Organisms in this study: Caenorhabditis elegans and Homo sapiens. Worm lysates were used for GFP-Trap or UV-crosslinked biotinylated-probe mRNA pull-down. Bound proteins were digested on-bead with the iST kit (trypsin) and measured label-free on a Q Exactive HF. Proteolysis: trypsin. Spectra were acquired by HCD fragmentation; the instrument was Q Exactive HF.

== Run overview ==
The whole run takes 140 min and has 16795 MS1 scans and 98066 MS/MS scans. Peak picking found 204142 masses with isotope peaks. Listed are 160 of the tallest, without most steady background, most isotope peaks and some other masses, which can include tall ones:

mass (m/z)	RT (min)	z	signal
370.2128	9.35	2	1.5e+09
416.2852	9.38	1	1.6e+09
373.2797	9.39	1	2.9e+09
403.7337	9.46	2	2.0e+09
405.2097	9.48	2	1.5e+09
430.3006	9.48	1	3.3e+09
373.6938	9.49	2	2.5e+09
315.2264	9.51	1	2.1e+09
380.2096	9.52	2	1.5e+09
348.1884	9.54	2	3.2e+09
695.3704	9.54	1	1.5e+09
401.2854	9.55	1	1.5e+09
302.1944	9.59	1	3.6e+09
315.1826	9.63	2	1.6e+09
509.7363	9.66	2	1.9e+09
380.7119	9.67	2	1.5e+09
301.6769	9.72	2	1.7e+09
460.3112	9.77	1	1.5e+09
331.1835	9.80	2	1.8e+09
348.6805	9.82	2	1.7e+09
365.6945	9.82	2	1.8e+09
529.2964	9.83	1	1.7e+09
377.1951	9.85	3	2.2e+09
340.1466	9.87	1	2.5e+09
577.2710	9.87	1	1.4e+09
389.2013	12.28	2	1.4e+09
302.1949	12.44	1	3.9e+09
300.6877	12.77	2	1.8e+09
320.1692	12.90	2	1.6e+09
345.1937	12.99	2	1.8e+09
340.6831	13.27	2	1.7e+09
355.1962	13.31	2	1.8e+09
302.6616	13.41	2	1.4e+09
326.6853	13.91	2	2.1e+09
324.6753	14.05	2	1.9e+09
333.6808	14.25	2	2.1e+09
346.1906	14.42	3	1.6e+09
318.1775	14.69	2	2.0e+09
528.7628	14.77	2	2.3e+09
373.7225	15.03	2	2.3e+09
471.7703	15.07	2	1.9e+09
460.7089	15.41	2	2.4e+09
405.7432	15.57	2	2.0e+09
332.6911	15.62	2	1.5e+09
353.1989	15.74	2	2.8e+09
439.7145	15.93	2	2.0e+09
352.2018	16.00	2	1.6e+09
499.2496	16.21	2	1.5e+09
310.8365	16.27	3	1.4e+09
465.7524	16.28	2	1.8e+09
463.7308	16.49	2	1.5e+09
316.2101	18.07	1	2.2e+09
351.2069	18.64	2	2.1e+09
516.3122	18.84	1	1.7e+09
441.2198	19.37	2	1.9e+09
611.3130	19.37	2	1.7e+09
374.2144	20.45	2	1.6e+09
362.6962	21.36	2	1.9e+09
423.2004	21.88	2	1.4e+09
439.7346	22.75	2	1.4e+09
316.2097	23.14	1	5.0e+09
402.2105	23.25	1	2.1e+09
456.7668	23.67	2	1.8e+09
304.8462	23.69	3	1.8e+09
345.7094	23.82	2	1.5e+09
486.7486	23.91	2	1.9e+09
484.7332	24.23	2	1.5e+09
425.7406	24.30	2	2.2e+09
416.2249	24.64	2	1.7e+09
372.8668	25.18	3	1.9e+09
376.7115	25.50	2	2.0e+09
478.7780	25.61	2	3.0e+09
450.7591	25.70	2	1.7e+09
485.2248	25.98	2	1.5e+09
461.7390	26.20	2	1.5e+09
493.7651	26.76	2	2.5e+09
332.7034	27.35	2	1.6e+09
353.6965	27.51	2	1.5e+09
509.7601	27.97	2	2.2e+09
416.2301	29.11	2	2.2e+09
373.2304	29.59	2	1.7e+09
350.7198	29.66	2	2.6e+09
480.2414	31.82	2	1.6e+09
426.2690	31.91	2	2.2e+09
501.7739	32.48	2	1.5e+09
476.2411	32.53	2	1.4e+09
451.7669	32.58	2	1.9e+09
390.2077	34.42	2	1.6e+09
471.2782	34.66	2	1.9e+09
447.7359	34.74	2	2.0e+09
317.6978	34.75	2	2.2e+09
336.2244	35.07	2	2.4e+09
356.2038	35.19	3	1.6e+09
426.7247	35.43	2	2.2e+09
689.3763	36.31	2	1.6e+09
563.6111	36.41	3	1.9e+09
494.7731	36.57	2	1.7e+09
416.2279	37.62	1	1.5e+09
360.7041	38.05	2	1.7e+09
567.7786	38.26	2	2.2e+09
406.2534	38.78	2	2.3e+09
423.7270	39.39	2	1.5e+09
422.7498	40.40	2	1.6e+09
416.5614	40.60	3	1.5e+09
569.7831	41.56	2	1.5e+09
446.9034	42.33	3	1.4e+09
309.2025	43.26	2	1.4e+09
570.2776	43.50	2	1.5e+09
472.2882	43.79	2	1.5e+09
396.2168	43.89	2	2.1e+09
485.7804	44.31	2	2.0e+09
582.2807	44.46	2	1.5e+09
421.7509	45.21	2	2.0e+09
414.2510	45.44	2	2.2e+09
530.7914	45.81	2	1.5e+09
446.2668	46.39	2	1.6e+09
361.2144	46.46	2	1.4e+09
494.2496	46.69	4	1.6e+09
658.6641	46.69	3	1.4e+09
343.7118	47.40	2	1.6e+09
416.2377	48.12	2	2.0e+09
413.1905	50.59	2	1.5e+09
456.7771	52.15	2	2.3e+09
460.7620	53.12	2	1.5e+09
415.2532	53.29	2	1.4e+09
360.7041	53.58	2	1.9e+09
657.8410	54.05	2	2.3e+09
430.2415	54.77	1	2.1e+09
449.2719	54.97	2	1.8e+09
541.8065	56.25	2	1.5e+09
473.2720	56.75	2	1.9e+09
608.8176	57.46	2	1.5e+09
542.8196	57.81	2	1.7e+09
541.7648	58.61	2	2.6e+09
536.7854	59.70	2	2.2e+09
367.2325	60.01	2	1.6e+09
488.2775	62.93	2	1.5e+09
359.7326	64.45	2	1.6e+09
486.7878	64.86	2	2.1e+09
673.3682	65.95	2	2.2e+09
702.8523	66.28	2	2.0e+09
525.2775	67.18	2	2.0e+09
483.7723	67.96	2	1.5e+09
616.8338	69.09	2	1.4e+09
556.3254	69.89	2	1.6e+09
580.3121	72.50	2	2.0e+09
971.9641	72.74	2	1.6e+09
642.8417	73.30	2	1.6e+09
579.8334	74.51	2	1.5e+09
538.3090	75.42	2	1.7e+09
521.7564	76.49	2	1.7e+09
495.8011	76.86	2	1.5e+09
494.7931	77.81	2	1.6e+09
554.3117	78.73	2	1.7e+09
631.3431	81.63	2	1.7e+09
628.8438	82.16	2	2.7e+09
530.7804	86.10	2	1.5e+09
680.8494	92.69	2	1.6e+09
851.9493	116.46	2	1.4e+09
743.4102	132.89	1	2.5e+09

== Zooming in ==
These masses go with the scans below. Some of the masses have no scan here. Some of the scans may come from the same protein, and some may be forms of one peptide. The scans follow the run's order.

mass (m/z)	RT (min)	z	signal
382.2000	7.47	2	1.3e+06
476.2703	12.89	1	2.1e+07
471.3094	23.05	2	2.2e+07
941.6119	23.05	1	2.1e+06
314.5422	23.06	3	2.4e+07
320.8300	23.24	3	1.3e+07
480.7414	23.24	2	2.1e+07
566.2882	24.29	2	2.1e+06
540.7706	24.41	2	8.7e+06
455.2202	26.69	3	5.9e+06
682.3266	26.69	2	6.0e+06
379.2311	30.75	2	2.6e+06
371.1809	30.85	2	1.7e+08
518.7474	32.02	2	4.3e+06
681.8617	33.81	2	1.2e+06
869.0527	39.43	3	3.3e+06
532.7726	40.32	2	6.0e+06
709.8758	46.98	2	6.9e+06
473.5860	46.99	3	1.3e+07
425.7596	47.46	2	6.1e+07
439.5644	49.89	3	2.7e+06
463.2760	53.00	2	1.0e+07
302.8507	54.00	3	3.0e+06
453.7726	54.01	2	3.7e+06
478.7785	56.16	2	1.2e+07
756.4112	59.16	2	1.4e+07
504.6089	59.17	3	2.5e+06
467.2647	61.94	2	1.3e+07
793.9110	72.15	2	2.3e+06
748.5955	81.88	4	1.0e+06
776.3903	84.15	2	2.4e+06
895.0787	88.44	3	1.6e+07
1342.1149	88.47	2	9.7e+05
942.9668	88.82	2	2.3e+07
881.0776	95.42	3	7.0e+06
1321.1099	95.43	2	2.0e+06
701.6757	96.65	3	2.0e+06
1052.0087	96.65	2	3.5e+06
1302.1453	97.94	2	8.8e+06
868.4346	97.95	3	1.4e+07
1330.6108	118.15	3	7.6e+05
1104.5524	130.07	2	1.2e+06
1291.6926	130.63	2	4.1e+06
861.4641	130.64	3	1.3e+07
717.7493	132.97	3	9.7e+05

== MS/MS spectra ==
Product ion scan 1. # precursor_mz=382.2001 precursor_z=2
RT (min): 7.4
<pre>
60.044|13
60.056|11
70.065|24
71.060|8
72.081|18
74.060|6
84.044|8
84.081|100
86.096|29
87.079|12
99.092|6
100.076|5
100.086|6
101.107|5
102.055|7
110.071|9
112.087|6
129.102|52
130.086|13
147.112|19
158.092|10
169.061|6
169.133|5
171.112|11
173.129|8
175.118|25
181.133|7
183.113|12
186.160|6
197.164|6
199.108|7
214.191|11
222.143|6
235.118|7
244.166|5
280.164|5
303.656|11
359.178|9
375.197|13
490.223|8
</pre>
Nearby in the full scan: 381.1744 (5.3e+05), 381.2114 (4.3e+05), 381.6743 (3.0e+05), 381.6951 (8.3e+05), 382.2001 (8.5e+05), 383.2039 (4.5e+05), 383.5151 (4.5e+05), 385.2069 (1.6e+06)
Marked peaks: 175.118: y1 +R | 171.112: b2 +VA | 359.178: b4 +GM | 490.223: b5 +M | 158.092: y1-NH3 | 72.081: V immonium | 112.087: R-NH3 immonium
Call: VAGMMVR (55%)

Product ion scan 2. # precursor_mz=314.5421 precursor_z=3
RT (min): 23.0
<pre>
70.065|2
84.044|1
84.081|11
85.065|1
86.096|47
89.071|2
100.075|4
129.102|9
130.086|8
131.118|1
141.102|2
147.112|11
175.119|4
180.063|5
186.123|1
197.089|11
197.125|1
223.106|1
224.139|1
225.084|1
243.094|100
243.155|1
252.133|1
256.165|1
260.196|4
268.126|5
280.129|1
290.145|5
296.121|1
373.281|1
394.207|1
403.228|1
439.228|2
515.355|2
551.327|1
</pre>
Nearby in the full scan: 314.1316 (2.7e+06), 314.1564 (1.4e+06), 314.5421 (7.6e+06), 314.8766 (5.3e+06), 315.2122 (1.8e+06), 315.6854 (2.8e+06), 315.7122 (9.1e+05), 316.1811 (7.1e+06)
Marked peaks: 147.112: y1 +K | 260.196: y2 +I | 373.281: y3 +I | 129.102: y1-H2O | 130.086: y1-NH3 | 224.139: b2-H2O | 551.327: b5-H2O | 84.044: Q-NH3 immonium | 84.081: K-NH3 immonium | 86.096: L/I immonium
Call: QIQKAIIK (90%)

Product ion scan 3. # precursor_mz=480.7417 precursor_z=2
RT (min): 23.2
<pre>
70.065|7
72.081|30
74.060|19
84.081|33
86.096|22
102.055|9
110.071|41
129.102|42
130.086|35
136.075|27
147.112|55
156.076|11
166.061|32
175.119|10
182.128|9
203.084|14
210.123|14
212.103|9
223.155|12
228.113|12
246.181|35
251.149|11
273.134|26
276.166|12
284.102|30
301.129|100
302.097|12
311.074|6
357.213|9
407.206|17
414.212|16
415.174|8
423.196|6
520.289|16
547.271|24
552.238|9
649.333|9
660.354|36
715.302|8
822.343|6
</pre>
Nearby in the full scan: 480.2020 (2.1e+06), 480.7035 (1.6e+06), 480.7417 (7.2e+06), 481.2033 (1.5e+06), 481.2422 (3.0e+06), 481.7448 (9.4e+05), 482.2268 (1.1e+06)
Marked peaks: 147.112: y1 +K | 246.181: y2 +V | 547.271: y5 +GDE | 660.354: y6 +I | 301.129: b2 +YH | 414.212: b3 +I | 715.302: b6 +GDE | 129.102: y1-H2O | 130.086: y1-NH3 | 357.213: y3-H2O | 273.134: a2 | 223.155: int(HI-CO) | 251.149: int(HI) | 302.097: int(GDE) | 423.196: int(HIGD) | 72.081: V immonium | 84.081: K-NH3 immonium | 86.096: L/I immonium | 102.055: E immonium | 110.071: H immonium | 136.075: Y immonium
Call: YHIGDEVK (98%)

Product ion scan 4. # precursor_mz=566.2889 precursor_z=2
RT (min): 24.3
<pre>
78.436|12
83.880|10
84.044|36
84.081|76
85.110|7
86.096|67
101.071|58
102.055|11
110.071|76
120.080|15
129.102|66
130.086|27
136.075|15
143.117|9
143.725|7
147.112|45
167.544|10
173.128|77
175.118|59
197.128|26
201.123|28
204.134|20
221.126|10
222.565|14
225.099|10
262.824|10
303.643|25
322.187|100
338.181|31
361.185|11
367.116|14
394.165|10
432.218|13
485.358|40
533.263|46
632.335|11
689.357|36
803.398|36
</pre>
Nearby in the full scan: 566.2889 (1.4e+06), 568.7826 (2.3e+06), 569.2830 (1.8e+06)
Marked peaks: 175.118: y1 +R | 361.185: y3 +AD | 432.218: y4 +A | 533.263: y5 +T | 632.335: y6 +V | 689.357: y7 +G | 803.398: y8 +N | 201.123: b2 +SL | 173.128: a2 | 84.044: Q-NH3 immonium | 86.096: L/I immonium | 101.071: Q immonium
Call: SLQNGVTAADR (99%)

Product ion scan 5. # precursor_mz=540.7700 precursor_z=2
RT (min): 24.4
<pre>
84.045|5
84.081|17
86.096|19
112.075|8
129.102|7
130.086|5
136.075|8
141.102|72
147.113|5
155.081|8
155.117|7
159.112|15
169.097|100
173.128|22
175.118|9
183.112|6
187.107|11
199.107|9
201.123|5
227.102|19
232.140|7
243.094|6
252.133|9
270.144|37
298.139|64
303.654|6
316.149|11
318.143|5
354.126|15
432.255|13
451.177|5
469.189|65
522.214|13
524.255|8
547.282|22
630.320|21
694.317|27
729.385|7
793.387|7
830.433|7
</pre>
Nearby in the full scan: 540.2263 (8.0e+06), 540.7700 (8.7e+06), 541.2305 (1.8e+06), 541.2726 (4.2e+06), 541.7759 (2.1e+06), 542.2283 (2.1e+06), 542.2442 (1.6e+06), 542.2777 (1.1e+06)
Marked peaks: 175.118: y1 +R | 232.140: y2 +G | 432.255: y4 +TV | 547.282: y5 +D | 694.317: y6 +M(+15.99) | 793.387: y7 +V | 187.107: b2 +VS | 630.320: y6-CH4SO | 729.385: y7-CH4SO | 830.433: y8-CH4SO | 169.097: b2-H2O | 270.144: b3-H2O | 159.112: a2 | 298.139: int(DTV-H2O) | 316.149: int(DTV)
Call: VSTVM(+15.99)DTVGR (99%)

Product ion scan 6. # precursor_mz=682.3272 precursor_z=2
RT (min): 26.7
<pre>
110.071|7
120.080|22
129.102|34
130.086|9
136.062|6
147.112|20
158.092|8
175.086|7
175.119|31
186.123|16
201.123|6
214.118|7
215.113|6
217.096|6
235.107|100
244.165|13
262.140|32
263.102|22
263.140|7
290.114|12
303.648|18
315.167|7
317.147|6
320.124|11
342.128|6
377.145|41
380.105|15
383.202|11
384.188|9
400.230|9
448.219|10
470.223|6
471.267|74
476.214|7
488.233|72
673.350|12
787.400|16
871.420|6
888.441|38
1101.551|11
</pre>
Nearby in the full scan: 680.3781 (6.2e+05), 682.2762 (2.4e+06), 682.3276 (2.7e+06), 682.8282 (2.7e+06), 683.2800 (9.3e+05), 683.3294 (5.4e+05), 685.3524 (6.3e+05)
Marked peaks: 147.112: y1 +K | 262.140: y2 +D | 488.233: y4 +PE | 673.350: y6 +GK | 787.400: y7 +N | 888.441: y8 +T | 1101.551: y11 +GGV | 263.102: b2 +DF | 320.124: b3 +G | 377.145: b4 +G | 476.214: b5 +V | 129.102: y1-H2O | 130.086: y1-NH3 | 470.223: y4-H2O | 871.420: y8-NH3 | 235.107: a2 | 448.219: a5 | 186.123: int(GK) | 201.123: int(VT) | 214.118: int(GGV) | 315.167: int(VTN) | 342.128: int(PED) | 120.080: F immonium
Call: DFGGVTNGKPEDK (99%)

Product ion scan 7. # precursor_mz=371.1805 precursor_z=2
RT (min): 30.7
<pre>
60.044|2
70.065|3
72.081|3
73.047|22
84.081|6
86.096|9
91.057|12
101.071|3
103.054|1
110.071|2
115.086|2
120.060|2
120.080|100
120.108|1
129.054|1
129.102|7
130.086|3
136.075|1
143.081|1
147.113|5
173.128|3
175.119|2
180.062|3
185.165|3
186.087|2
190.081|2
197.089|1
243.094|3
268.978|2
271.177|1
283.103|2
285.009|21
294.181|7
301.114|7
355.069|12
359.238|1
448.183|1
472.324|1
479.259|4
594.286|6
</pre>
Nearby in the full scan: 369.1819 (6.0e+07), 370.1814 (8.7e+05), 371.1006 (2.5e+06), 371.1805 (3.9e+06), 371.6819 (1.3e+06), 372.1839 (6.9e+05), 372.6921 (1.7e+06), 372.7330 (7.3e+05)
Marked peaks: 147.113: y1 +K | 294.181: y2 +F | 301.114: b4 | 448.183: b5 +F | 129.102: y1-H2O | 130.086: y1-NH3 | 283.103: b4-H2O | 186.087: int(AGG) | 84.081: K-NH3 immonium | 120.080: F immonium
Call: DAGGFFK (35%)

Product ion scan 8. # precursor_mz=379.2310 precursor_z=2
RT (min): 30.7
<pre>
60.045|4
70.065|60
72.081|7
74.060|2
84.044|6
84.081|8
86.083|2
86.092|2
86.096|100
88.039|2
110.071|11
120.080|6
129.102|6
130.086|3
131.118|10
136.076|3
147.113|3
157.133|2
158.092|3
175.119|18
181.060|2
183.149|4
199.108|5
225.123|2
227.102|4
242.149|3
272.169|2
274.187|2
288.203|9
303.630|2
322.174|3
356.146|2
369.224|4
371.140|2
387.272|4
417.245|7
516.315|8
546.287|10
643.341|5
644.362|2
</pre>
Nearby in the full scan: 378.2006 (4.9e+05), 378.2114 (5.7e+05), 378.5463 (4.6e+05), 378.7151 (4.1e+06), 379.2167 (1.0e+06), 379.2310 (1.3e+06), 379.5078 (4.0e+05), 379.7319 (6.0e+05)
Marked peaks: 175.119: y1 +R | 288.203: y2 +L | 387.272: y3 +V | 516.315: y4 +E | 242.149: b3 +IAG | 158.092: y1-NH3 | 157.133: a2 | 72.081: V immonium | 84.044: E-H2O immonium | 86.096: L/I immonium
Call: IAGEVLR (55%) or GLAEVLR (20%)
More than one sequence is compatible with the scan.

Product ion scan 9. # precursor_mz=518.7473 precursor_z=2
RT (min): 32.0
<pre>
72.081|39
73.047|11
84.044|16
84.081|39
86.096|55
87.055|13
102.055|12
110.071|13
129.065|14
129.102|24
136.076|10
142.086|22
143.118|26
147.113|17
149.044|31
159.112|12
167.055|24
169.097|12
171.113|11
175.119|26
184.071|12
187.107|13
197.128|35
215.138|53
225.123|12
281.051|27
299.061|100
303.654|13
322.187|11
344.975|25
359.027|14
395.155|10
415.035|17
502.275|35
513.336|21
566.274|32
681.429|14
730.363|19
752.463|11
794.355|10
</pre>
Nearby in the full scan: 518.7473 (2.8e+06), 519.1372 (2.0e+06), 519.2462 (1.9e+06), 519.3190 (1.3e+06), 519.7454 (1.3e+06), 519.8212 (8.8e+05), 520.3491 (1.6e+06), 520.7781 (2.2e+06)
Marked peaks: 175.119: y1 +R | 322.187: y2 +F | 566.274: y4 +PM(+15.99) | 794.355: y6 +NN | 502.275: y4-CH4SO | 730.363: y6-CH4SO | 225.123: b2-H2O | 102.055: a1 | 215.138: a2 | 84.044: E-H2O immonium | 86.096: L/I immonium | 87.055: N immonium
Call: EINNPM(+15.99)FR (99%)

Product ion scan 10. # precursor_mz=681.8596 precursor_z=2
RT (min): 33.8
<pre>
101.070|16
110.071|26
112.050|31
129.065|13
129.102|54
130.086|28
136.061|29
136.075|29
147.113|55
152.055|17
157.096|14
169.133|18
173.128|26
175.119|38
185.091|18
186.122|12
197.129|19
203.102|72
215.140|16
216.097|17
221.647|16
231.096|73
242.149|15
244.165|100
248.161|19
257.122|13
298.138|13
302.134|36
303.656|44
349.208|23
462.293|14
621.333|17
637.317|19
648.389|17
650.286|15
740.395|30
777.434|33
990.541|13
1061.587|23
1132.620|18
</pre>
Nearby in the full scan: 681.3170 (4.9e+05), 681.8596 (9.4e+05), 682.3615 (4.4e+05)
Marked peaks: 147.113: y1 +K | 248.161: y2 +T | 349.208: y3 +T | 462.293: y4 +I | 648.389: y5 +K(+58.01) | 777.434: y6 +E | 990.541: y8 +NV | 1061.587: y9 +A | 1132.620: y10 +A | 231.096: b2 +TE | 302.134: b3 +A | 129.102: y1-H2O | 130.086: y1-NH3 | 203.102: a2 | 257.122: int(AAN)
Call: TEAANVEK(+58.01)ITTK (75%)

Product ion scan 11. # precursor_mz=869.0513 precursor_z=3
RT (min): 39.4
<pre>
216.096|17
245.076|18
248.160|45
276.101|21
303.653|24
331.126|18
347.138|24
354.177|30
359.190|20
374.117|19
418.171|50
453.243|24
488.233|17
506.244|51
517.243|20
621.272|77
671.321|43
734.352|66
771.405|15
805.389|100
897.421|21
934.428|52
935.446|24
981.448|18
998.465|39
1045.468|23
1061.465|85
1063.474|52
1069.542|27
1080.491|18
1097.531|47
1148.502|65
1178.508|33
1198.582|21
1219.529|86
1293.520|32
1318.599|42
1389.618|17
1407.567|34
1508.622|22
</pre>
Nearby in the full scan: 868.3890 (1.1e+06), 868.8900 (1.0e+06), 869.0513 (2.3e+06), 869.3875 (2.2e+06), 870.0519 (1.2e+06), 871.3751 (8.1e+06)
Marked peaks: 248.160: y2 +TK | 506.244: y4 +EE | 621.272: y5 +D | 734.352: y6 +L | 805.389: y7 +A | 934.428: y8 +E | 1063.474: y9 +E | 1178.508: y10 +D | 1293.520: y11 +D | 1407.567: y12 +N | 1508.622: y13 +T | 671.321: b7 | 897.421: b9 +PE | 998.465: b10 +T | 1097.531: b11 +V | 1198.582: b12 +T | 359.190: y3-H2O | 488.233: y4-H2O | 1045.468: y9-H2O | 981.448: b10-NH3 | 1080.491: b11-NH3 | 1069.542: a11 | 216.096: int(TN) | 245.076: int(DE) | 331.126: int(TND) | 374.117: int(DEE)
Call: ASNGNARPETVTNDDEEALDEETK (99%)

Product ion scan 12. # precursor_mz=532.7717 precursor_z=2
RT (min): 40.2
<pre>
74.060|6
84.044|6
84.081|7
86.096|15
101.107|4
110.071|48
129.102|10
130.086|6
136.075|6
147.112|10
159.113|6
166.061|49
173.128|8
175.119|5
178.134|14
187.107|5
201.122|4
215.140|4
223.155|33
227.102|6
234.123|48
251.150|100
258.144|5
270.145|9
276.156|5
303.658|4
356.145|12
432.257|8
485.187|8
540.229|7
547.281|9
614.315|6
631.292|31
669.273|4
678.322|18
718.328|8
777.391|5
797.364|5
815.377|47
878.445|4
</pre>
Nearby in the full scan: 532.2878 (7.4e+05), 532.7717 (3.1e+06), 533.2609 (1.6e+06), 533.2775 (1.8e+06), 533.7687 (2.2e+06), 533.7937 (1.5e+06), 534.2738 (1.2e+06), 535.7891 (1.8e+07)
Relative to scan 5, this peptide measures about 16.00 Da lighter. Recurring here: that scan's b2, y1, y4 and y5. Moved by the same mass: scan 5's y6 to 678.322, y7 to 777.391.
Marked peaks: 175.119: y1 +R | 432.257: y4 +TVG | 547.281: y5 +D | 678.322: y6 +M | 777.391: y7 +V | 878.445: y8 +T | 187.107: b2 +VS | 270.145: b3-H2O | 159.113: a2 | 74.060: T immonium
Call: VSTVMDTVGR (90%)

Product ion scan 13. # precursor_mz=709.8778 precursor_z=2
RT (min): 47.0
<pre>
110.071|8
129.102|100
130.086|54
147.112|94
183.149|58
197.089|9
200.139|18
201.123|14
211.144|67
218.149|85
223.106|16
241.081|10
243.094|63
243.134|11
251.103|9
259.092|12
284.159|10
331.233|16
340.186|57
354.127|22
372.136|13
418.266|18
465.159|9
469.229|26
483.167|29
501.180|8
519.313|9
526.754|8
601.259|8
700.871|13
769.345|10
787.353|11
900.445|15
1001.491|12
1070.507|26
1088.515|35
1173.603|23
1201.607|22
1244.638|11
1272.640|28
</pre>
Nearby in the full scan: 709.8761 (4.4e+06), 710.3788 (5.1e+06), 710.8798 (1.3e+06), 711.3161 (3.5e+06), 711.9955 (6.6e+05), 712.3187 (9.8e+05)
Marked peaks: 147.112: y1 +K | 218.149: y2 +A | 331.233: y3 +L | 418.266: y4 +S | 519.313: y5 +T | 601.259: b5 | 787.353: b7 +VS | 900.445: b8 +L | 1001.491: b9 +T | 1088.515: b10 +S | 1201.607: b11 +L | 1272.640: b12 +A | 129.102: y1-H2O | 130.086: y1-NH3 | 200.139: y2-H2O | 201.123: y2-NH3 | 769.345: b7-H2O | 1070.507: b10-H2O | 1173.603: a11 | 1244.638: a12 | 700.871: prec-H2O 2+
Call: EAERDVSLTSLAK (98%)

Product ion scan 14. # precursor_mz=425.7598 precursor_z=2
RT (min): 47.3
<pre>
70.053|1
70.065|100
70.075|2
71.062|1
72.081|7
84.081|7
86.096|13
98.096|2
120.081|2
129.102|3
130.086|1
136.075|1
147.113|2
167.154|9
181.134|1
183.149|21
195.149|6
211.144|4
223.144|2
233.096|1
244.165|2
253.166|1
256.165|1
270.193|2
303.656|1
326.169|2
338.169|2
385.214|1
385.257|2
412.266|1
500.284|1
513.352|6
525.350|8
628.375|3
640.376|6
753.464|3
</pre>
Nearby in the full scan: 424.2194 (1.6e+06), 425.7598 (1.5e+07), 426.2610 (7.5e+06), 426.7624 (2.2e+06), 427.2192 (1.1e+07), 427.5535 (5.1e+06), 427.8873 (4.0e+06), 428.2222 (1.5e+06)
Marked peaks: 147.113: y1 +K | 412.266: y3 +HK | 640.376: y5 +LD | 753.464: y6 +I | 211.144: b2 +PI | 129.102: y1-H2O | 130.086: y1-NH3 | 183.149: a2 | 70.065: P immonium | 84.081: K-NH3 immonium | 86.096: L/I immonium
Call: PILDHKK (45%) or IPDHLKK (5%)
More than one sequence is compatible with the scan.

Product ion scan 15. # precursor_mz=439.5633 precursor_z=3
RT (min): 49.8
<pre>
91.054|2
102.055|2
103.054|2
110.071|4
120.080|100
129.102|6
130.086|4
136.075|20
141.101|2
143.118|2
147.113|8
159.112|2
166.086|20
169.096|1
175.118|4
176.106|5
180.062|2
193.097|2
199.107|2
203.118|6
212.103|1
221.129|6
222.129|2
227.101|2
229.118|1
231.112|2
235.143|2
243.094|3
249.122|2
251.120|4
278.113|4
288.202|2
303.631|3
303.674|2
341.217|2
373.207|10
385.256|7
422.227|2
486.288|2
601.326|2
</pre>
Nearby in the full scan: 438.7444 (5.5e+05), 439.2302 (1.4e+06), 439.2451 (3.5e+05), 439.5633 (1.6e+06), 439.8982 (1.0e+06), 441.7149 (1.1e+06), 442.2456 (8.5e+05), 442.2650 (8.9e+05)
Marked peaks: 147.113: y1 +K | 373.207: y3 +EP | 486.288: y4 +L | 199.107: b2 +TP | 129.102: y1-H2O | 130.086: y1-NH3 | 102.055: E immonium
Call: TPNETTSVLEPK picked at isotope +1 (70%)

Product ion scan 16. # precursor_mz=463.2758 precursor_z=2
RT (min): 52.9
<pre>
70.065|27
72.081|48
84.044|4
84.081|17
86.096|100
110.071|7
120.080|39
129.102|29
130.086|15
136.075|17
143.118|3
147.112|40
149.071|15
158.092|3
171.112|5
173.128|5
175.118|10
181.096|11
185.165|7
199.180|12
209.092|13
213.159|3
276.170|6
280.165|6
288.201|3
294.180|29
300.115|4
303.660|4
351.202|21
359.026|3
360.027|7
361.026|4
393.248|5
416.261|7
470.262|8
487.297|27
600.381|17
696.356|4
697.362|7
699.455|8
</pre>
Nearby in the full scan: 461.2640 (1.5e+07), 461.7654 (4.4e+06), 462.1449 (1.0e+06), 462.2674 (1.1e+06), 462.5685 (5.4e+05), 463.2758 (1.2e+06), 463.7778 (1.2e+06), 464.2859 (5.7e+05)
Marked peaks: 175.118: y1 +R | 288.201: y2 +L | 416.261: y3 +Q | 487.297: y4 +A | 600.381: y5 +L | 699.455: y6 +V | 158.092: y1-NH3 | 209.092: b2-H2O | 185.165: int(VL-CO) | 213.159: int(VL) | 70.065: P immonium | 72.081: V immonium | 84.044: E-H2O immonium | 86.096: L/I immonium
Call: EPVLAQLR (95%)

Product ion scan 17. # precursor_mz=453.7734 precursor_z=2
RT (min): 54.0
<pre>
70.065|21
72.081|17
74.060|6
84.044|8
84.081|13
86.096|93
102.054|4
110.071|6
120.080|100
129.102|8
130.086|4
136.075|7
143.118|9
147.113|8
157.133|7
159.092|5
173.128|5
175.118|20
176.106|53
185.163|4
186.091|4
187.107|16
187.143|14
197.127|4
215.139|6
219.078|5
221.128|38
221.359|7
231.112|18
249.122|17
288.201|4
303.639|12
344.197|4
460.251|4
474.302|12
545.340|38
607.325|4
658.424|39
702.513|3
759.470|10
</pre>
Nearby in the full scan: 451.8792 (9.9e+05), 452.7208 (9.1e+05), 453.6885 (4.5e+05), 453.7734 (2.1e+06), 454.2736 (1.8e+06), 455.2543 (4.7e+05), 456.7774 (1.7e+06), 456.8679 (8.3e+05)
Marked peaks: 175.118: y1 +R | 288.201: y2 +L | 545.340: y4 +KE | 658.424: y5 +I | 249.122: b2 +TF | 231.112: b2-H2O | 344.197: b3-H2O | 74.060: a1 | 221.128: a2 | 84.044: E-H2O immonium | 84.081: K-NH3 immonium | 86.096: L/I immonium | 102.054: E immonium | 120.080: F immonium
Call: TFIKELR (90%)

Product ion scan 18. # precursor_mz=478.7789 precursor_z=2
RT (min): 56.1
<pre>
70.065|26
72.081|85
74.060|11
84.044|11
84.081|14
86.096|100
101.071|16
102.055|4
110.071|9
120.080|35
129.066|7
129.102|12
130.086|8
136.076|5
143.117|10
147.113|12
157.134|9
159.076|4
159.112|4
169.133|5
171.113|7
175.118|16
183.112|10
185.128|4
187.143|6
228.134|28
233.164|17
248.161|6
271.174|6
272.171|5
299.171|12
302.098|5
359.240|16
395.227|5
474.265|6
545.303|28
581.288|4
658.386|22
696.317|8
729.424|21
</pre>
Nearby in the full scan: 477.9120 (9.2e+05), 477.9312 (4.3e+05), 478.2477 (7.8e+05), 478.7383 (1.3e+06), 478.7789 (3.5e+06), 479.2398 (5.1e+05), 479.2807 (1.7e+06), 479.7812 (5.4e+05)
Marked peaks: 175.118: y1 +R | 359.240: y3 +AI | 474.265: y4 +D | 545.303: y5 +A | 658.386: y6 +I | 729.424: y7 +A | 129.066: b2 +GA | 228.134: b3 +V | 299.171: b4 +A | 271.174: y2-NH3 | 101.071: a2 | 143.117: int(AV-CO) | 157.134: int(AI-CO) | 171.113: int(AV) | 185.128: int(AI) | 72.081: V immonium | 86.096: L/I immonium
Call: GAVAIADAIR (99%)

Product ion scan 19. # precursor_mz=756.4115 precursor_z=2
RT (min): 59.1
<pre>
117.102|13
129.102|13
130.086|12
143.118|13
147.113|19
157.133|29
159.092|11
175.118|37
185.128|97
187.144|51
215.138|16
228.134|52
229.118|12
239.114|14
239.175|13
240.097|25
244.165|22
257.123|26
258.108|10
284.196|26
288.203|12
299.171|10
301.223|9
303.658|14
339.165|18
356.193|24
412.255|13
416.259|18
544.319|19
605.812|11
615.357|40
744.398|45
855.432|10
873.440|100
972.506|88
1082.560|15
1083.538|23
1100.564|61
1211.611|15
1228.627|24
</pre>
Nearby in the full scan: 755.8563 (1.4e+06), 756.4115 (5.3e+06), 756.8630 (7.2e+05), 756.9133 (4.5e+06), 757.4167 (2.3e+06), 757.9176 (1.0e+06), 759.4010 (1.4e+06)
Marked peaks: 175.118: y1 +R | 288.203: y2 +L | 416.259: y3 +Q | 544.319: y4 +Q | 615.357: y5 +A | 744.398: y6 +E | 873.440: y7 +E | 972.506: y8 +V | 1100.564: y9 +Q | 1228.627: y10 +Q | 185.128: b2 +LA | 284.196: b3 +V | 412.255: b4 +Q | 855.432: y7-H2O | 1082.560: y9-H2O | 1083.538: y9-NH3 | 1211.611: y10-NH3 | 605.812: y10-H2O 2+ | 157.133: a2 | 228.134: int(VQ) | 229.118: int(VE) | 257.123: int(QQ) | 299.171: int(AVQ) | 356.193: int(VQQ)
Call: LAVQQVEEAQQLR (99%)

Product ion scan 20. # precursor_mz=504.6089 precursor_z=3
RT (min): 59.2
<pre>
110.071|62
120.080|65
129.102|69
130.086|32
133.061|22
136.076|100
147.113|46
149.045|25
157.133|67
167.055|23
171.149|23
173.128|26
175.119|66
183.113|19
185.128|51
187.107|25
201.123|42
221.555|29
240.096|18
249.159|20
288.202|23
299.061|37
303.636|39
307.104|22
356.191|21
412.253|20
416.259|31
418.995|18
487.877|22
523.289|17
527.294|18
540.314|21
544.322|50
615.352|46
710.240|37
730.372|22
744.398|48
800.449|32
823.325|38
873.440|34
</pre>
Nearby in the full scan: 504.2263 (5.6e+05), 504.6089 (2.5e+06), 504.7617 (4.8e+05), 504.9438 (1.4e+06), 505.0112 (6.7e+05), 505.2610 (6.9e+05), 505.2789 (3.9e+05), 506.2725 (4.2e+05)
Same neutral mass as scan 19, in a different charge state and at about the same time. Shared peaks include that scan's b4, y1, y2, y3, y4, y5, y6 and y7.
Marked peaks: 175.119: y1 +R | 288.202: y2 +L | 416.259: y3 +Q | 544.322: y4 +Q | 615.352: y5 +A | 744.398: y6 +E | 873.440: y7 +E | 185.128: b2 +LA | 412.253: b4 +VQ | 540.314: b5 +Q | 527.294: y4-NH3 | 523.289: b5-NH3 | 157.133: a2 | 356.191: int(VQQ)
Call: LAVQQVEEAQQLR (99%)

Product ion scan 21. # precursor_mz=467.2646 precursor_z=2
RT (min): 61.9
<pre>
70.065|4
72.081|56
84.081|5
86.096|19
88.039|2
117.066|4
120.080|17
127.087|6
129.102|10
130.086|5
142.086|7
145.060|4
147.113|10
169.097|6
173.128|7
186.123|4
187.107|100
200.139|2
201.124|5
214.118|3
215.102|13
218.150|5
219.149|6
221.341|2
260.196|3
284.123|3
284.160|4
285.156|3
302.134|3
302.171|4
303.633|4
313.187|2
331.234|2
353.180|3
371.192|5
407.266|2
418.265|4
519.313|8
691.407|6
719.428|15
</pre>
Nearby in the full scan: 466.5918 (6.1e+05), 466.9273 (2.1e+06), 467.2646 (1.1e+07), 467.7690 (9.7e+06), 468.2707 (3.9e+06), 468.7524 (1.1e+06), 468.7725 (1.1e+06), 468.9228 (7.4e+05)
Against scan 13, this peptide measures about 485.23 Da lighter. Recurring here: that scan's y1, y2, y3, y4 and y5. Shifted by that mass: that scan's b7 to 302.134 (b3 here).
Marked peaks: 147.113: y1 +K | 218.150: y2 +A | 331.234: y3 +L | 418.265: y4 +S | 519.313: y5 +T | 719.428: y7 +SL | 215.102: b2 +DV | 302.134: b3 +S | 129.102: y1-H2O | 130.086: y1-NH3 | 200.139: y2-H2O | 201.124: y2-NH3 | 284.123: b3-H2O | 88.039: a1 | 187.107: a2 | 284.160: int(SLT-H2O) | 302.171: int(SLT) | 72.081: V immonium | 84.081: K-NH3 immonium | 86.096: L/I immonium
Call: DVSLTSLAK (99%)

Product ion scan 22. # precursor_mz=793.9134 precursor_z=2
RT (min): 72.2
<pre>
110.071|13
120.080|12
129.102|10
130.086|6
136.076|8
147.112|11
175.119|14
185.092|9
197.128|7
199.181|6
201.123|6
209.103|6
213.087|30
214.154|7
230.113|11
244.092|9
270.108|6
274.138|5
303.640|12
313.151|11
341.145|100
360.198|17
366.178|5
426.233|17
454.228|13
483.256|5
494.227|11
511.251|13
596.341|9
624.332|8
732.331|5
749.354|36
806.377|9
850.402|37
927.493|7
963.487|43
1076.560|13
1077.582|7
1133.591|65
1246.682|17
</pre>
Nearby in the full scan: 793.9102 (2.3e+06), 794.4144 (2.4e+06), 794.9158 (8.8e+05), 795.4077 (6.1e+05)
Marked peaks: 175.119: y1 +R | 360.198: y3 +GQ | 749.354: y6 +PYE | 850.402: y7 +T | 963.487: y8 +I | 1076.560: y9 +I | 1133.591: y10 +G | 1246.682: y11 +I | 213.087: b2 +PD | 341.145: b3 +Q | 454.228: b4 +I | 511.251: b5 +G | 624.332: b6 +I | 732.331: y6-NH3 | 494.227: b5-NH3 | 185.092: a2 | 313.151: a3 | 426.233: a4 | 483.256: a5 | 596.341: a6 | 244.092: int(DQ) | 136.076: Y immonium
Call: PDQIGIITPYEGQR (99%)

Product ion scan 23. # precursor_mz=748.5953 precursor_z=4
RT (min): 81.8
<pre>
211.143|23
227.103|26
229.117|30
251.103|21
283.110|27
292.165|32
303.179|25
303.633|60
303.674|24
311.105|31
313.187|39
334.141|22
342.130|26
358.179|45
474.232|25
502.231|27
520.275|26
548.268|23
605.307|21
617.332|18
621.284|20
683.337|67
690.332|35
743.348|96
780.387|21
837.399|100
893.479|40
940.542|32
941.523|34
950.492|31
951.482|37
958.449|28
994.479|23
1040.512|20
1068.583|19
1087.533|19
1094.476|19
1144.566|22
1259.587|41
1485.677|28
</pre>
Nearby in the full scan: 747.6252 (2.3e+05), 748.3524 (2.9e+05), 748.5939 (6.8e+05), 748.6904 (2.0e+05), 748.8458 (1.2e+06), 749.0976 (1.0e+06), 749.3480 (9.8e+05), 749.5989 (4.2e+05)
Marked peaks: 303.179: y2 +QR | 690.332: y5 +NC(+57.02)I | 837.399: y6 +F | 950.492: y7 +I | 1087.533: y8 +H | 1144.566: y9 +G | 1259.587: y10 +N(+0.98) | 1485.677: y12 +PE | 743.348: y12 2+ | 292.165: b2 +YK | 520.275: b4 +VE | 683.337: b5 +Y | 780.387: b6 +P | 893.479: b7 +I | 1040.512: b8 +M(+15.99) | 211.143: int(PI) | 227.103: int(PE) | 229.117: int(VE) | 251.103: int(YS) | 283.110: int(M(+15.99)Y-CO) | 311.105: int(M(+15.99)Y) | 342.130: int(DPE) | 358.179: int(PIM(+15.99))
Call: YKVEYPIM(+15.99)YSTDPEN(+0.98)GHIFNC(+57.02)IQR (40%)

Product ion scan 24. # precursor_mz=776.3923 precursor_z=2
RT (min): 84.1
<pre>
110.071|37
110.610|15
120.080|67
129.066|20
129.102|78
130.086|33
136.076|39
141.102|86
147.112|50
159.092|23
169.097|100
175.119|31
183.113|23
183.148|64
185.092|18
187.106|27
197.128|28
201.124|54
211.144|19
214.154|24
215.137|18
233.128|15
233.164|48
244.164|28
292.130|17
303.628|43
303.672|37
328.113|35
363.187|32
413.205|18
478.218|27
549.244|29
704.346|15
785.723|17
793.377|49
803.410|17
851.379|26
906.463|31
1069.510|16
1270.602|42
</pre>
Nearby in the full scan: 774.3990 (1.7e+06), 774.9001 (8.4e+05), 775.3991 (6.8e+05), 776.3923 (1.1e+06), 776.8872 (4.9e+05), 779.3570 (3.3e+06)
Marked peaks: 147.112: y1 +K | 363.187: y3 +TD | 478.218: y4 +D | 549.244: y5 +A | 793.377: y7 +ML | 906.463: y8 +I | 1069.510: y9 +Y | 1270.602: y11 +SN | 169.097: b2 +AP | 129.102: y1-H2O | 130.086: y1-NH3 | 141.102: a2 | 136.076: Y immonium
Call: APISNYIMLADTDK (90%)

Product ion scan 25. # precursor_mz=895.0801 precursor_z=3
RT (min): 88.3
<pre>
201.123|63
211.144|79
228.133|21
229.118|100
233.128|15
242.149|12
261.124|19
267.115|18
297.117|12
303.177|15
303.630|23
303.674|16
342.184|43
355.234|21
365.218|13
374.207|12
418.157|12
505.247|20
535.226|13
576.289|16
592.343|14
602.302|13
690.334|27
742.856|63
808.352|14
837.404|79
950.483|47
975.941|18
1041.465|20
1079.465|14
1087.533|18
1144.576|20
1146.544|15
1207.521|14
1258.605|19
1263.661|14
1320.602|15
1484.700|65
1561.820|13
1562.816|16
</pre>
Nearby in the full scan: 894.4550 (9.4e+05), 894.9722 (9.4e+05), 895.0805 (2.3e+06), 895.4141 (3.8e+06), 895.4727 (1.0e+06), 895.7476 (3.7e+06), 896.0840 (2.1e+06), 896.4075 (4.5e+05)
Marked peaks: 303.177: y2 +QR | 576.289: y4 +C(+57.02)I | 690.334: y5 +N | 837.404: y6 +F | 950.483: y7 +I | 1087.533: y8 +H | 1144.576: y9 +G | 1258.605: y10 +N | 1484.700: y12 +PE | 742.856: y12 2+ | 975.941: y16 2+ | 1041.465: y17 2+ +M | 1146.544: y19 2+ +PI | 229.118: b2 +VE | 201.123: a2 | 211.144: int(PI) | 233.128: int(YP-CO) | 242.149: int(IQ) | 261.124: int(YP) | 342.184: int(PIM) | 374.207: int(YPI) | 505.247: int(YPIM) | 535.226: int(PENGH)
Call: VEYPIMYSTDPENGHIFNC(+57.02)IQR (99%)

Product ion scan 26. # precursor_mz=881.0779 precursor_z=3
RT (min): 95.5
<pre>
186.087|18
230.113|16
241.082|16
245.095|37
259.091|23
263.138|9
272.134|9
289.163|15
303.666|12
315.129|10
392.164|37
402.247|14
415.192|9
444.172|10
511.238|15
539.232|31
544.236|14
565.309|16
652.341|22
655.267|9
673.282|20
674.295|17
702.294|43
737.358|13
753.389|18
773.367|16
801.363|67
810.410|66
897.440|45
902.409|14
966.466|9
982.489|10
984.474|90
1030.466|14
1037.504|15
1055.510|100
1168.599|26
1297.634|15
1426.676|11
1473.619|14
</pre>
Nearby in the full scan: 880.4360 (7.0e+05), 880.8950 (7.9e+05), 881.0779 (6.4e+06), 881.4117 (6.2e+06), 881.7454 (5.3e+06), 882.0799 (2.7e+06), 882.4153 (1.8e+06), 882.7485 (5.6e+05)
Marked peaks: 289.163: y2 +NR | 402.247: y3 +L | 565.309: y4 +Y | 652.341: y5 +S | 753.389: y6 +T | 810.410: y7 +G | 897.440: y8 +S | 984.474: y9 +S | 1055.510: y10 +A | 1168.599: y11 +I | 1297.634: y12 +E | 1426.676: y13 +E | 245.095: b2 +PM(+15.99) | 392.164: b3 +F | 539.232: b4 +F | 702.294: b5 +Y | 801.363: b6 +V | 902.409: b7 +T | 1030.466: b8 +Q | 272.134: y2-NH3 | 966.466: y9-H2O | 1037.504: y10-H2O | 511.238: a4 | 674.295: a5 | 773.367: a6 | 186.087: int(QG) | 230.113: int(TQ) | 241.082: int(EE-H2O) | 259.091: int(EE) | 263.138: int(YV) | 315.129: int(GQE) | 415.192: int(TQGQ) | 444.172: int(GQEE)
Call: PM(+15.99)FFYVTQGQEEIASSGTSYLNR (98%)

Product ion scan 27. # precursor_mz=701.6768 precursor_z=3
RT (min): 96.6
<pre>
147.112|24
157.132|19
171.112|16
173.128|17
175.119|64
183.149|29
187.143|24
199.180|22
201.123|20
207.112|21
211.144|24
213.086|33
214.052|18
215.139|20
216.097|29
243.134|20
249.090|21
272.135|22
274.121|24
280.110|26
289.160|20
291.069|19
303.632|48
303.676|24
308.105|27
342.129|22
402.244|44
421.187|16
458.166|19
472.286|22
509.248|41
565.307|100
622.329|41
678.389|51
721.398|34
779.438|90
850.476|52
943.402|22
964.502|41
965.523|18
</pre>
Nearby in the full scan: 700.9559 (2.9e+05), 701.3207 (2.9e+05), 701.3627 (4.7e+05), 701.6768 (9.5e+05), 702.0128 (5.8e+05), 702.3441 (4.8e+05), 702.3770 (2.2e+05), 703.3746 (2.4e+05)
Marked peaks: 175.119: y1 +R | 289.160: y2 +N | 402.244: y3 +L | 565.307: y4 +Y | 678.389: y5 +L | 779.438: y6 +T | 850.476: y7 +A | 274.121: b2 +LC(+57.02) | 272.135: y2-NH3 | 458.166: b4-H2O | 173.128: int(SL-CO) | 187.143: int(LT-CO) | 201.123: int(SL) | 215.139: int(LT) | 216.097: int(SQ)
Call: LC(+57.02)DSLTSFSQNATLYLNR (99%)

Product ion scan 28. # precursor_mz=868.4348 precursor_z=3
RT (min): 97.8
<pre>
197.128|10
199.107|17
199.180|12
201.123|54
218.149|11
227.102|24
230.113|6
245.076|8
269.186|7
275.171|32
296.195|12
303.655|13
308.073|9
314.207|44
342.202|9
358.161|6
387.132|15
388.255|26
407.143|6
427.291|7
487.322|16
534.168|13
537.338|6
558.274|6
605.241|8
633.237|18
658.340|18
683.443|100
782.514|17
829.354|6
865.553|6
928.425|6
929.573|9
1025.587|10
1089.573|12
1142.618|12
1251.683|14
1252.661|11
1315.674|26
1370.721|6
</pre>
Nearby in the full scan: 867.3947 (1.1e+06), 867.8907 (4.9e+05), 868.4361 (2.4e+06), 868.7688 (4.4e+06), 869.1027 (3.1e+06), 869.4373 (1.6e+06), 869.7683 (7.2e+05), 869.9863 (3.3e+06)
Marked peaks: 218.149: y2 +AK | 275.171: y3 +G | 388.255: y4 +L | 487.322: y5 +V | 683.443: y7 +PV | 782.514: y8 +V | 1089.573: y10 +C(+57.02)M(+15.99) | 1315.674: y12 +PE | 658.340: y12 2+ | 201.123: b2 +SI | 314.207: b3 +L | 427.291: b4 +I | 865.553: y9-CH4SO | 296.195: b3-H2O | 197.128: int(VP) | 199.107: int(EP-CO) | 227.102: int(EP) | 230.113: int(TQ) | 245.076: int(DE) | 308.073: int(C(+57.02)M(+15.99)) | 342.202: int(LID) | 358.161: int(IDE) | 387.132: int(PEC(+57.02)) | 407.143: int(C(+57.02)M(+15.99)V) | 534.168: int(PEC(+57.02)M(+15.99)) | 537.338: int(PVVLGA) | 633.237: int(PEC(+57.02)M(+15.99)V)
Call: SILIDESTQATEPEC(+57.02)M(+15.99)VPVVLGAK (90%)

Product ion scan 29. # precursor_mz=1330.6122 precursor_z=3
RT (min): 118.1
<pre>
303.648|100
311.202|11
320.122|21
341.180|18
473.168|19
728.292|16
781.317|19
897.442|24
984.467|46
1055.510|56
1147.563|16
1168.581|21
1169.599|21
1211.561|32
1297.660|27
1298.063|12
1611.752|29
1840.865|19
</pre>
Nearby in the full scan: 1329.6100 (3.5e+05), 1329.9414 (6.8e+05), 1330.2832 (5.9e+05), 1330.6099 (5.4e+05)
Marked peaks: 897.442: y8 | 984.467: y9 +S | 1055.510: y10 +A | 1168.581: y11 +I | 1297.660: y12 +E | 1611.752: y15 +GQE | 1840.865: y17 +TQ | 320.122: b3 +GFD | 781.317: b6 +FQW | 341.180: int(PDK)
Call: GFDFQWPQPDKPM(+15.99)FFYVTQGQEEIASSGTSYLNR picked at isotope +3 (75%) or GFDFQWPQ(+0.98)PDKPM(+15.99)FFYVTQGQEEIASSGTSYLNR picked at isotope +2 (10%)
The 1 Da shift has two readings: isotope or deamidation.

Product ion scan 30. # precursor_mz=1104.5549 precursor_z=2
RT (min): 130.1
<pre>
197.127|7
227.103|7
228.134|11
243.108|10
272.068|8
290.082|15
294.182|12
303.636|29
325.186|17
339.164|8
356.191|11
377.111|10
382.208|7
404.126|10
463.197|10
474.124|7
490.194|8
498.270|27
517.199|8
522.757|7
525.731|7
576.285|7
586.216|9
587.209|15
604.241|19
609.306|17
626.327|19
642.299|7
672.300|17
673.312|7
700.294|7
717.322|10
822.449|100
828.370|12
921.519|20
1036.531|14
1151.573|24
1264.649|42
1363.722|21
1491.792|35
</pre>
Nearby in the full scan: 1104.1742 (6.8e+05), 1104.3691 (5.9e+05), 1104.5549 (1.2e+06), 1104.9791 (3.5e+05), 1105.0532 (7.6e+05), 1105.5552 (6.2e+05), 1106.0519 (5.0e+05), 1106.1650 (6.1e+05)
Marked peaks: 294.182: y2 +FK | 498.270: y4 +GF | 626.327: y5 +Q | 822.449: y7 +PV | 921.519: y8 +V | 1036.531: y9 +D | 1151.573: y10 +D | 576.285: y10 2+ | 1264.649: y11 +L | 1363.722: y12 +V | 1491.792: y14 +GA | 490.194: b4 | 604.241: b5 +N | 717.322: b6 +L | 609.306: y5-NH3 | 587.209: b5-NH3 | 700.294: b6-NH3 | 828.370: b8-NH3 | 197.127: int(VP) | 228.134: int(NL) | 290.082: int(C(+57.02)Q(+0.98)) | 325.186: int(PVQ) | 356.191: int(NLGA) | 377.111: int(SC(+57.02)Q(+0.98)) | 382.208: int(PVQG) | 404.126: int(C(+57.02)Q(+0.98)N)
Call: LSC(+57.02)Q(+0.98)NLGAVLDDVPVQGFFK (90%)

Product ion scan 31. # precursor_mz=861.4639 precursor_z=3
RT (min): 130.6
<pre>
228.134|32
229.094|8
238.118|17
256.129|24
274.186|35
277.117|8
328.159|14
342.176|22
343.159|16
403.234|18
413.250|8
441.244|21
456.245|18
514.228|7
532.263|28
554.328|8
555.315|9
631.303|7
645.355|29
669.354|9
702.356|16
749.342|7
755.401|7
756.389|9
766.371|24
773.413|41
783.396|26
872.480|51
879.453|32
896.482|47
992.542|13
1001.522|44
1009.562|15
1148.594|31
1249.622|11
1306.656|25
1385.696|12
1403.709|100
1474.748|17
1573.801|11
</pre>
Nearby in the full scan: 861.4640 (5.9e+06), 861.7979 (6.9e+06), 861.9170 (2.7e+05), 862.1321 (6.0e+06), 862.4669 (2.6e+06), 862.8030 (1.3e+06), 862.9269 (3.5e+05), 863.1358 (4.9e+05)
Marked peaks: 274.186: y2 +VR | 645.355: y5 +IEE | 773.413: y6 +Q | 872.480: y7 +V | 1001.522: y8 +E | 1148.594: y9 +F | 1306.656: y11 +GT | 1403.709: y12 +P | 702.356: y12 2+ | 1474.748: y13 +A | 228.134: b2 +IN | 342.176: b3 +N | 441.244: b4 +V | 554.328: b5 +I | 669.354: b6 +D | 783.396: b7 +N | 896.482: b8 +L | 1009.562: b9 +I | 755.401: y6-H2O | 756.389: y6-NH3 | 1385.696: y12-H2O | 766.371: b7-NH3 | 879.453: b8-NH3 | 992.542: b9-NH3 | 413.250: a4 | 229.094: int(NN) | 238.118: int(PGT-H2O) | 256.129: int(PGT) | 277.117: int(FE) | 328.159: int(NNV) | 343.159: int(IDN) | 456.245: int(IDNL) | 631.303: int(PGTFEV)
Call: INNVIDNLIVAPGTFEVQIEEVR (99%)

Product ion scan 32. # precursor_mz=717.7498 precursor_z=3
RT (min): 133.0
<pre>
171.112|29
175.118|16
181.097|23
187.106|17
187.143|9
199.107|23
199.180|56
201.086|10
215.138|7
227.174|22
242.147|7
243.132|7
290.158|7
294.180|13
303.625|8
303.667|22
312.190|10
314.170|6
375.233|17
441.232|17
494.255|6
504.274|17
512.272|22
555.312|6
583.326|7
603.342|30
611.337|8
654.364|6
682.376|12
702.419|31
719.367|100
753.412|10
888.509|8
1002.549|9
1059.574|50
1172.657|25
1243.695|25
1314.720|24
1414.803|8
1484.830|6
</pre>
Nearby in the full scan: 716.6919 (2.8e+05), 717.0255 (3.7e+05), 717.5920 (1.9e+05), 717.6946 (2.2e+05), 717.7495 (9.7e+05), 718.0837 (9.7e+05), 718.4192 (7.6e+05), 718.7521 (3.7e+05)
Marked peaks: 175.118: y1 +R | 375.233: y3 +SL | 504.274: y4 +E | 603.342: y5 +V | 888.509: y7 +K(+58.01)V | 1002.549: y8 +N | 1059.574: y9 +G | 1172.657: y10 +L | 1243.695: y11 +A | 1314.720: y12 +A | 1484.830: y14 +AV | 227.174: b2 +IL | 199.180: a2 | 171.112: int(AV) | 181.097: int(PT-H2O) | 187.143: int(TL-CO) | 199.107: int(PT) | 201.086: int(EA) | 215.138: int(TL) | 242.147: int(AVA) | 243.132: int(LE) | 294.180: int(LPT-H2O) | 312.190: int(LPT) | 314.170: int(LEA) | 441.232: int(PTLE) | 512.272: int(PTLEA) | 611.337: int(PTLEAV)
Call: ILPTLEAVAALGNK(+58.01)VVESLR (75%)

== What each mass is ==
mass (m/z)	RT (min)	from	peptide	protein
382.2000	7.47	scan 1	VAGMMVR (uncertain)	DICER1, if the peptide is right
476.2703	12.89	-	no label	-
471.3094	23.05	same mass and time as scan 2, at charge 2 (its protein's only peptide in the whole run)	QIQKAIIK	OR51F2 (rests on one peptide)
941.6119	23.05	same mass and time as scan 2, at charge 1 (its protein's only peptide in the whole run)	QIQKAIIK	OR51F2 (rests on one peptide)
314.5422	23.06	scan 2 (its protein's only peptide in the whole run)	QIQKAIIK	OR51F2 (rests on one peptide)
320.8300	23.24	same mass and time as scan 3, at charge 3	YHIGDEVK	PDCD11
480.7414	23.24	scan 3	YHIGDEVK	PDCD11
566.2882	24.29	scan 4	SLQNGVTAADR	UPF1
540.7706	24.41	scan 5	VSTVM(+15.99)DTVGR	ACAD9
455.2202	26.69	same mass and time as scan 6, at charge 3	DFGGVTNGKPEDK	ACAD9
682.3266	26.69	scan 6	DFGGVTNGKPEDK	ACAD9
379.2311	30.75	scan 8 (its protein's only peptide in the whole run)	IAGEVLR (uncertain)	GPR180/TMEM145 transmembrane domain-containing protein (Q22162), if the peptide is right (rests on one peptide)
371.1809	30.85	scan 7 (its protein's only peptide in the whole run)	DAGGFFK (only a guess)	Peptidase_M13_N domain-containing protein (P91519), if the peptide is right (rests on one peptide)
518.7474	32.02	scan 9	EINNPM(+15.99)FR	U2SURP
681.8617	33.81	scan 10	TEAANVEK(+58.01)ITTK (uncertain)	UPF1, if the peptide is right
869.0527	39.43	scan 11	ASNGNARPETVTNDDEEALDEETK	RBM25
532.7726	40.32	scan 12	VSTVMDTVGR	ACAD9
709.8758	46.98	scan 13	EAERDVSLTSLAK	GEMIN4
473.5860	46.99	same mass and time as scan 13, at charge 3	EAERDVSLTSLAK	GEMIN4
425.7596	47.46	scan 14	PILDHKK (only a guess)	-
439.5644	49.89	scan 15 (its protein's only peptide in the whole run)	TPNETTSVLEPK picked at isotope +1 (uncertain)	PNISR, if the peptide is right (rests on one peptide)
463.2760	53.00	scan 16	EPVLAQLR	EDC4
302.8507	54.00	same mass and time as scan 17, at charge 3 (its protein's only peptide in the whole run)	TFIKELR	KDM7A (rests on one peptide)
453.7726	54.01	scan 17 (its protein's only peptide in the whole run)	TFIKELR	KDM7A (rests on one peptide)
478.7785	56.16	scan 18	GAVAIADAIR	RANGAP1
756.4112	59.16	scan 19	LAVQQVEEAQQLR	GOLIM4
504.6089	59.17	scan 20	LAVQQVEEAQQLR	GOLIM4
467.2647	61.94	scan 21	DVSLTSLAK	GEMIN4
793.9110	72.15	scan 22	PDQIGIITPYEGQR	UPF1
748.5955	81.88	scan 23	YKVEYPIM(+15.99)YSTDPEN(+0.98)GHIFNC(+57.02)IQR (only a guess)	MGST3, if the peptide is right
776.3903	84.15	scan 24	APISNYIMLADTDK	DICER1
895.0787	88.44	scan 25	VEYPIMYSTDPENGHIFNC(+57.02)IQR	MGST3
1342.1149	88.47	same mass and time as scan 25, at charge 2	VEYPIMYSTDPENGHIFNC(+57.02)IQR	MGST3
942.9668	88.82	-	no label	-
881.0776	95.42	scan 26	PM(+15.99)FFYVTQGQEEIASSGTSYLNR	UPF1
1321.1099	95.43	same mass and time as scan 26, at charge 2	PM(+15.99)FFYVTQGQEEIASSGTSYLNR	UPF1
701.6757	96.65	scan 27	LC(+57.02)DSLTSFSQNATLYLNR	GEMIN4
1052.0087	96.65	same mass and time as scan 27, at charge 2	LC(+57.02)DSLTSFSQNATLYLNR	GEMIN4
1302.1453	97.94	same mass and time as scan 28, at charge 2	SILIDESTQATEPEC(+57.02)M(+15.99)VPVVLGAK	UPF1
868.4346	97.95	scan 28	SILIDESTQATEPEC(+57.02)M(+15.99)VPVVLGAK	UPF1
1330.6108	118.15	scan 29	GFDFQWPQPDKPM(+15.99)FFYVTQGQEEIASSGTSYLNR picked at isotope +3 (uncertain)	UPF1, if the peptide is right
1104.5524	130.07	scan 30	LSC(+57.02)Q(+0.98)NLGAVLDDVPVQGFFK	PDCD11
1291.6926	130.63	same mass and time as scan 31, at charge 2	INNVIDNLIVAPGTFEVQIEEVR	ILF2
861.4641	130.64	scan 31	INNVIDNLIVAPGTFEVQIEEVR	ILF2
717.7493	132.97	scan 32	ILPTLEAVAALGNK(+58.01)VVESLR (uncertain)	ILF2, if the peptide is right

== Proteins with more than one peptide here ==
- Scans 3 and 30: 2 peptides of Protein RRP5 homolog (PDCD11, Q14690, Homo sapiens). These scans cover residues 359-378 and 497-504 of its 1871 residues.
- Scans 4, 22, 26 and 28: 4 peptides of Regulator of nonsense transcripts 1 (UPF1, Q92900, Homo sapiens). These scans cover residues 643-666, 731-741, 756-778 and 798-811 of its 1129 residues. Scans 10 and 29 may belong here too.
- Scans 5, 6 and 12: 2 peptides of Complex I assembly factor ACAD9, mitochondrial (ACAD9, Q9H845, Homo sapiens). These scans cover residues 250-262 and 460-469 of its 621 residues.
- Scans 13, 21 and 27: 3 peptides of Gem-associated protein 4 (GEMIN4, P57678, Homo sapiens). These scans cover residues 295-307 and 348-365 of its 1058 residues.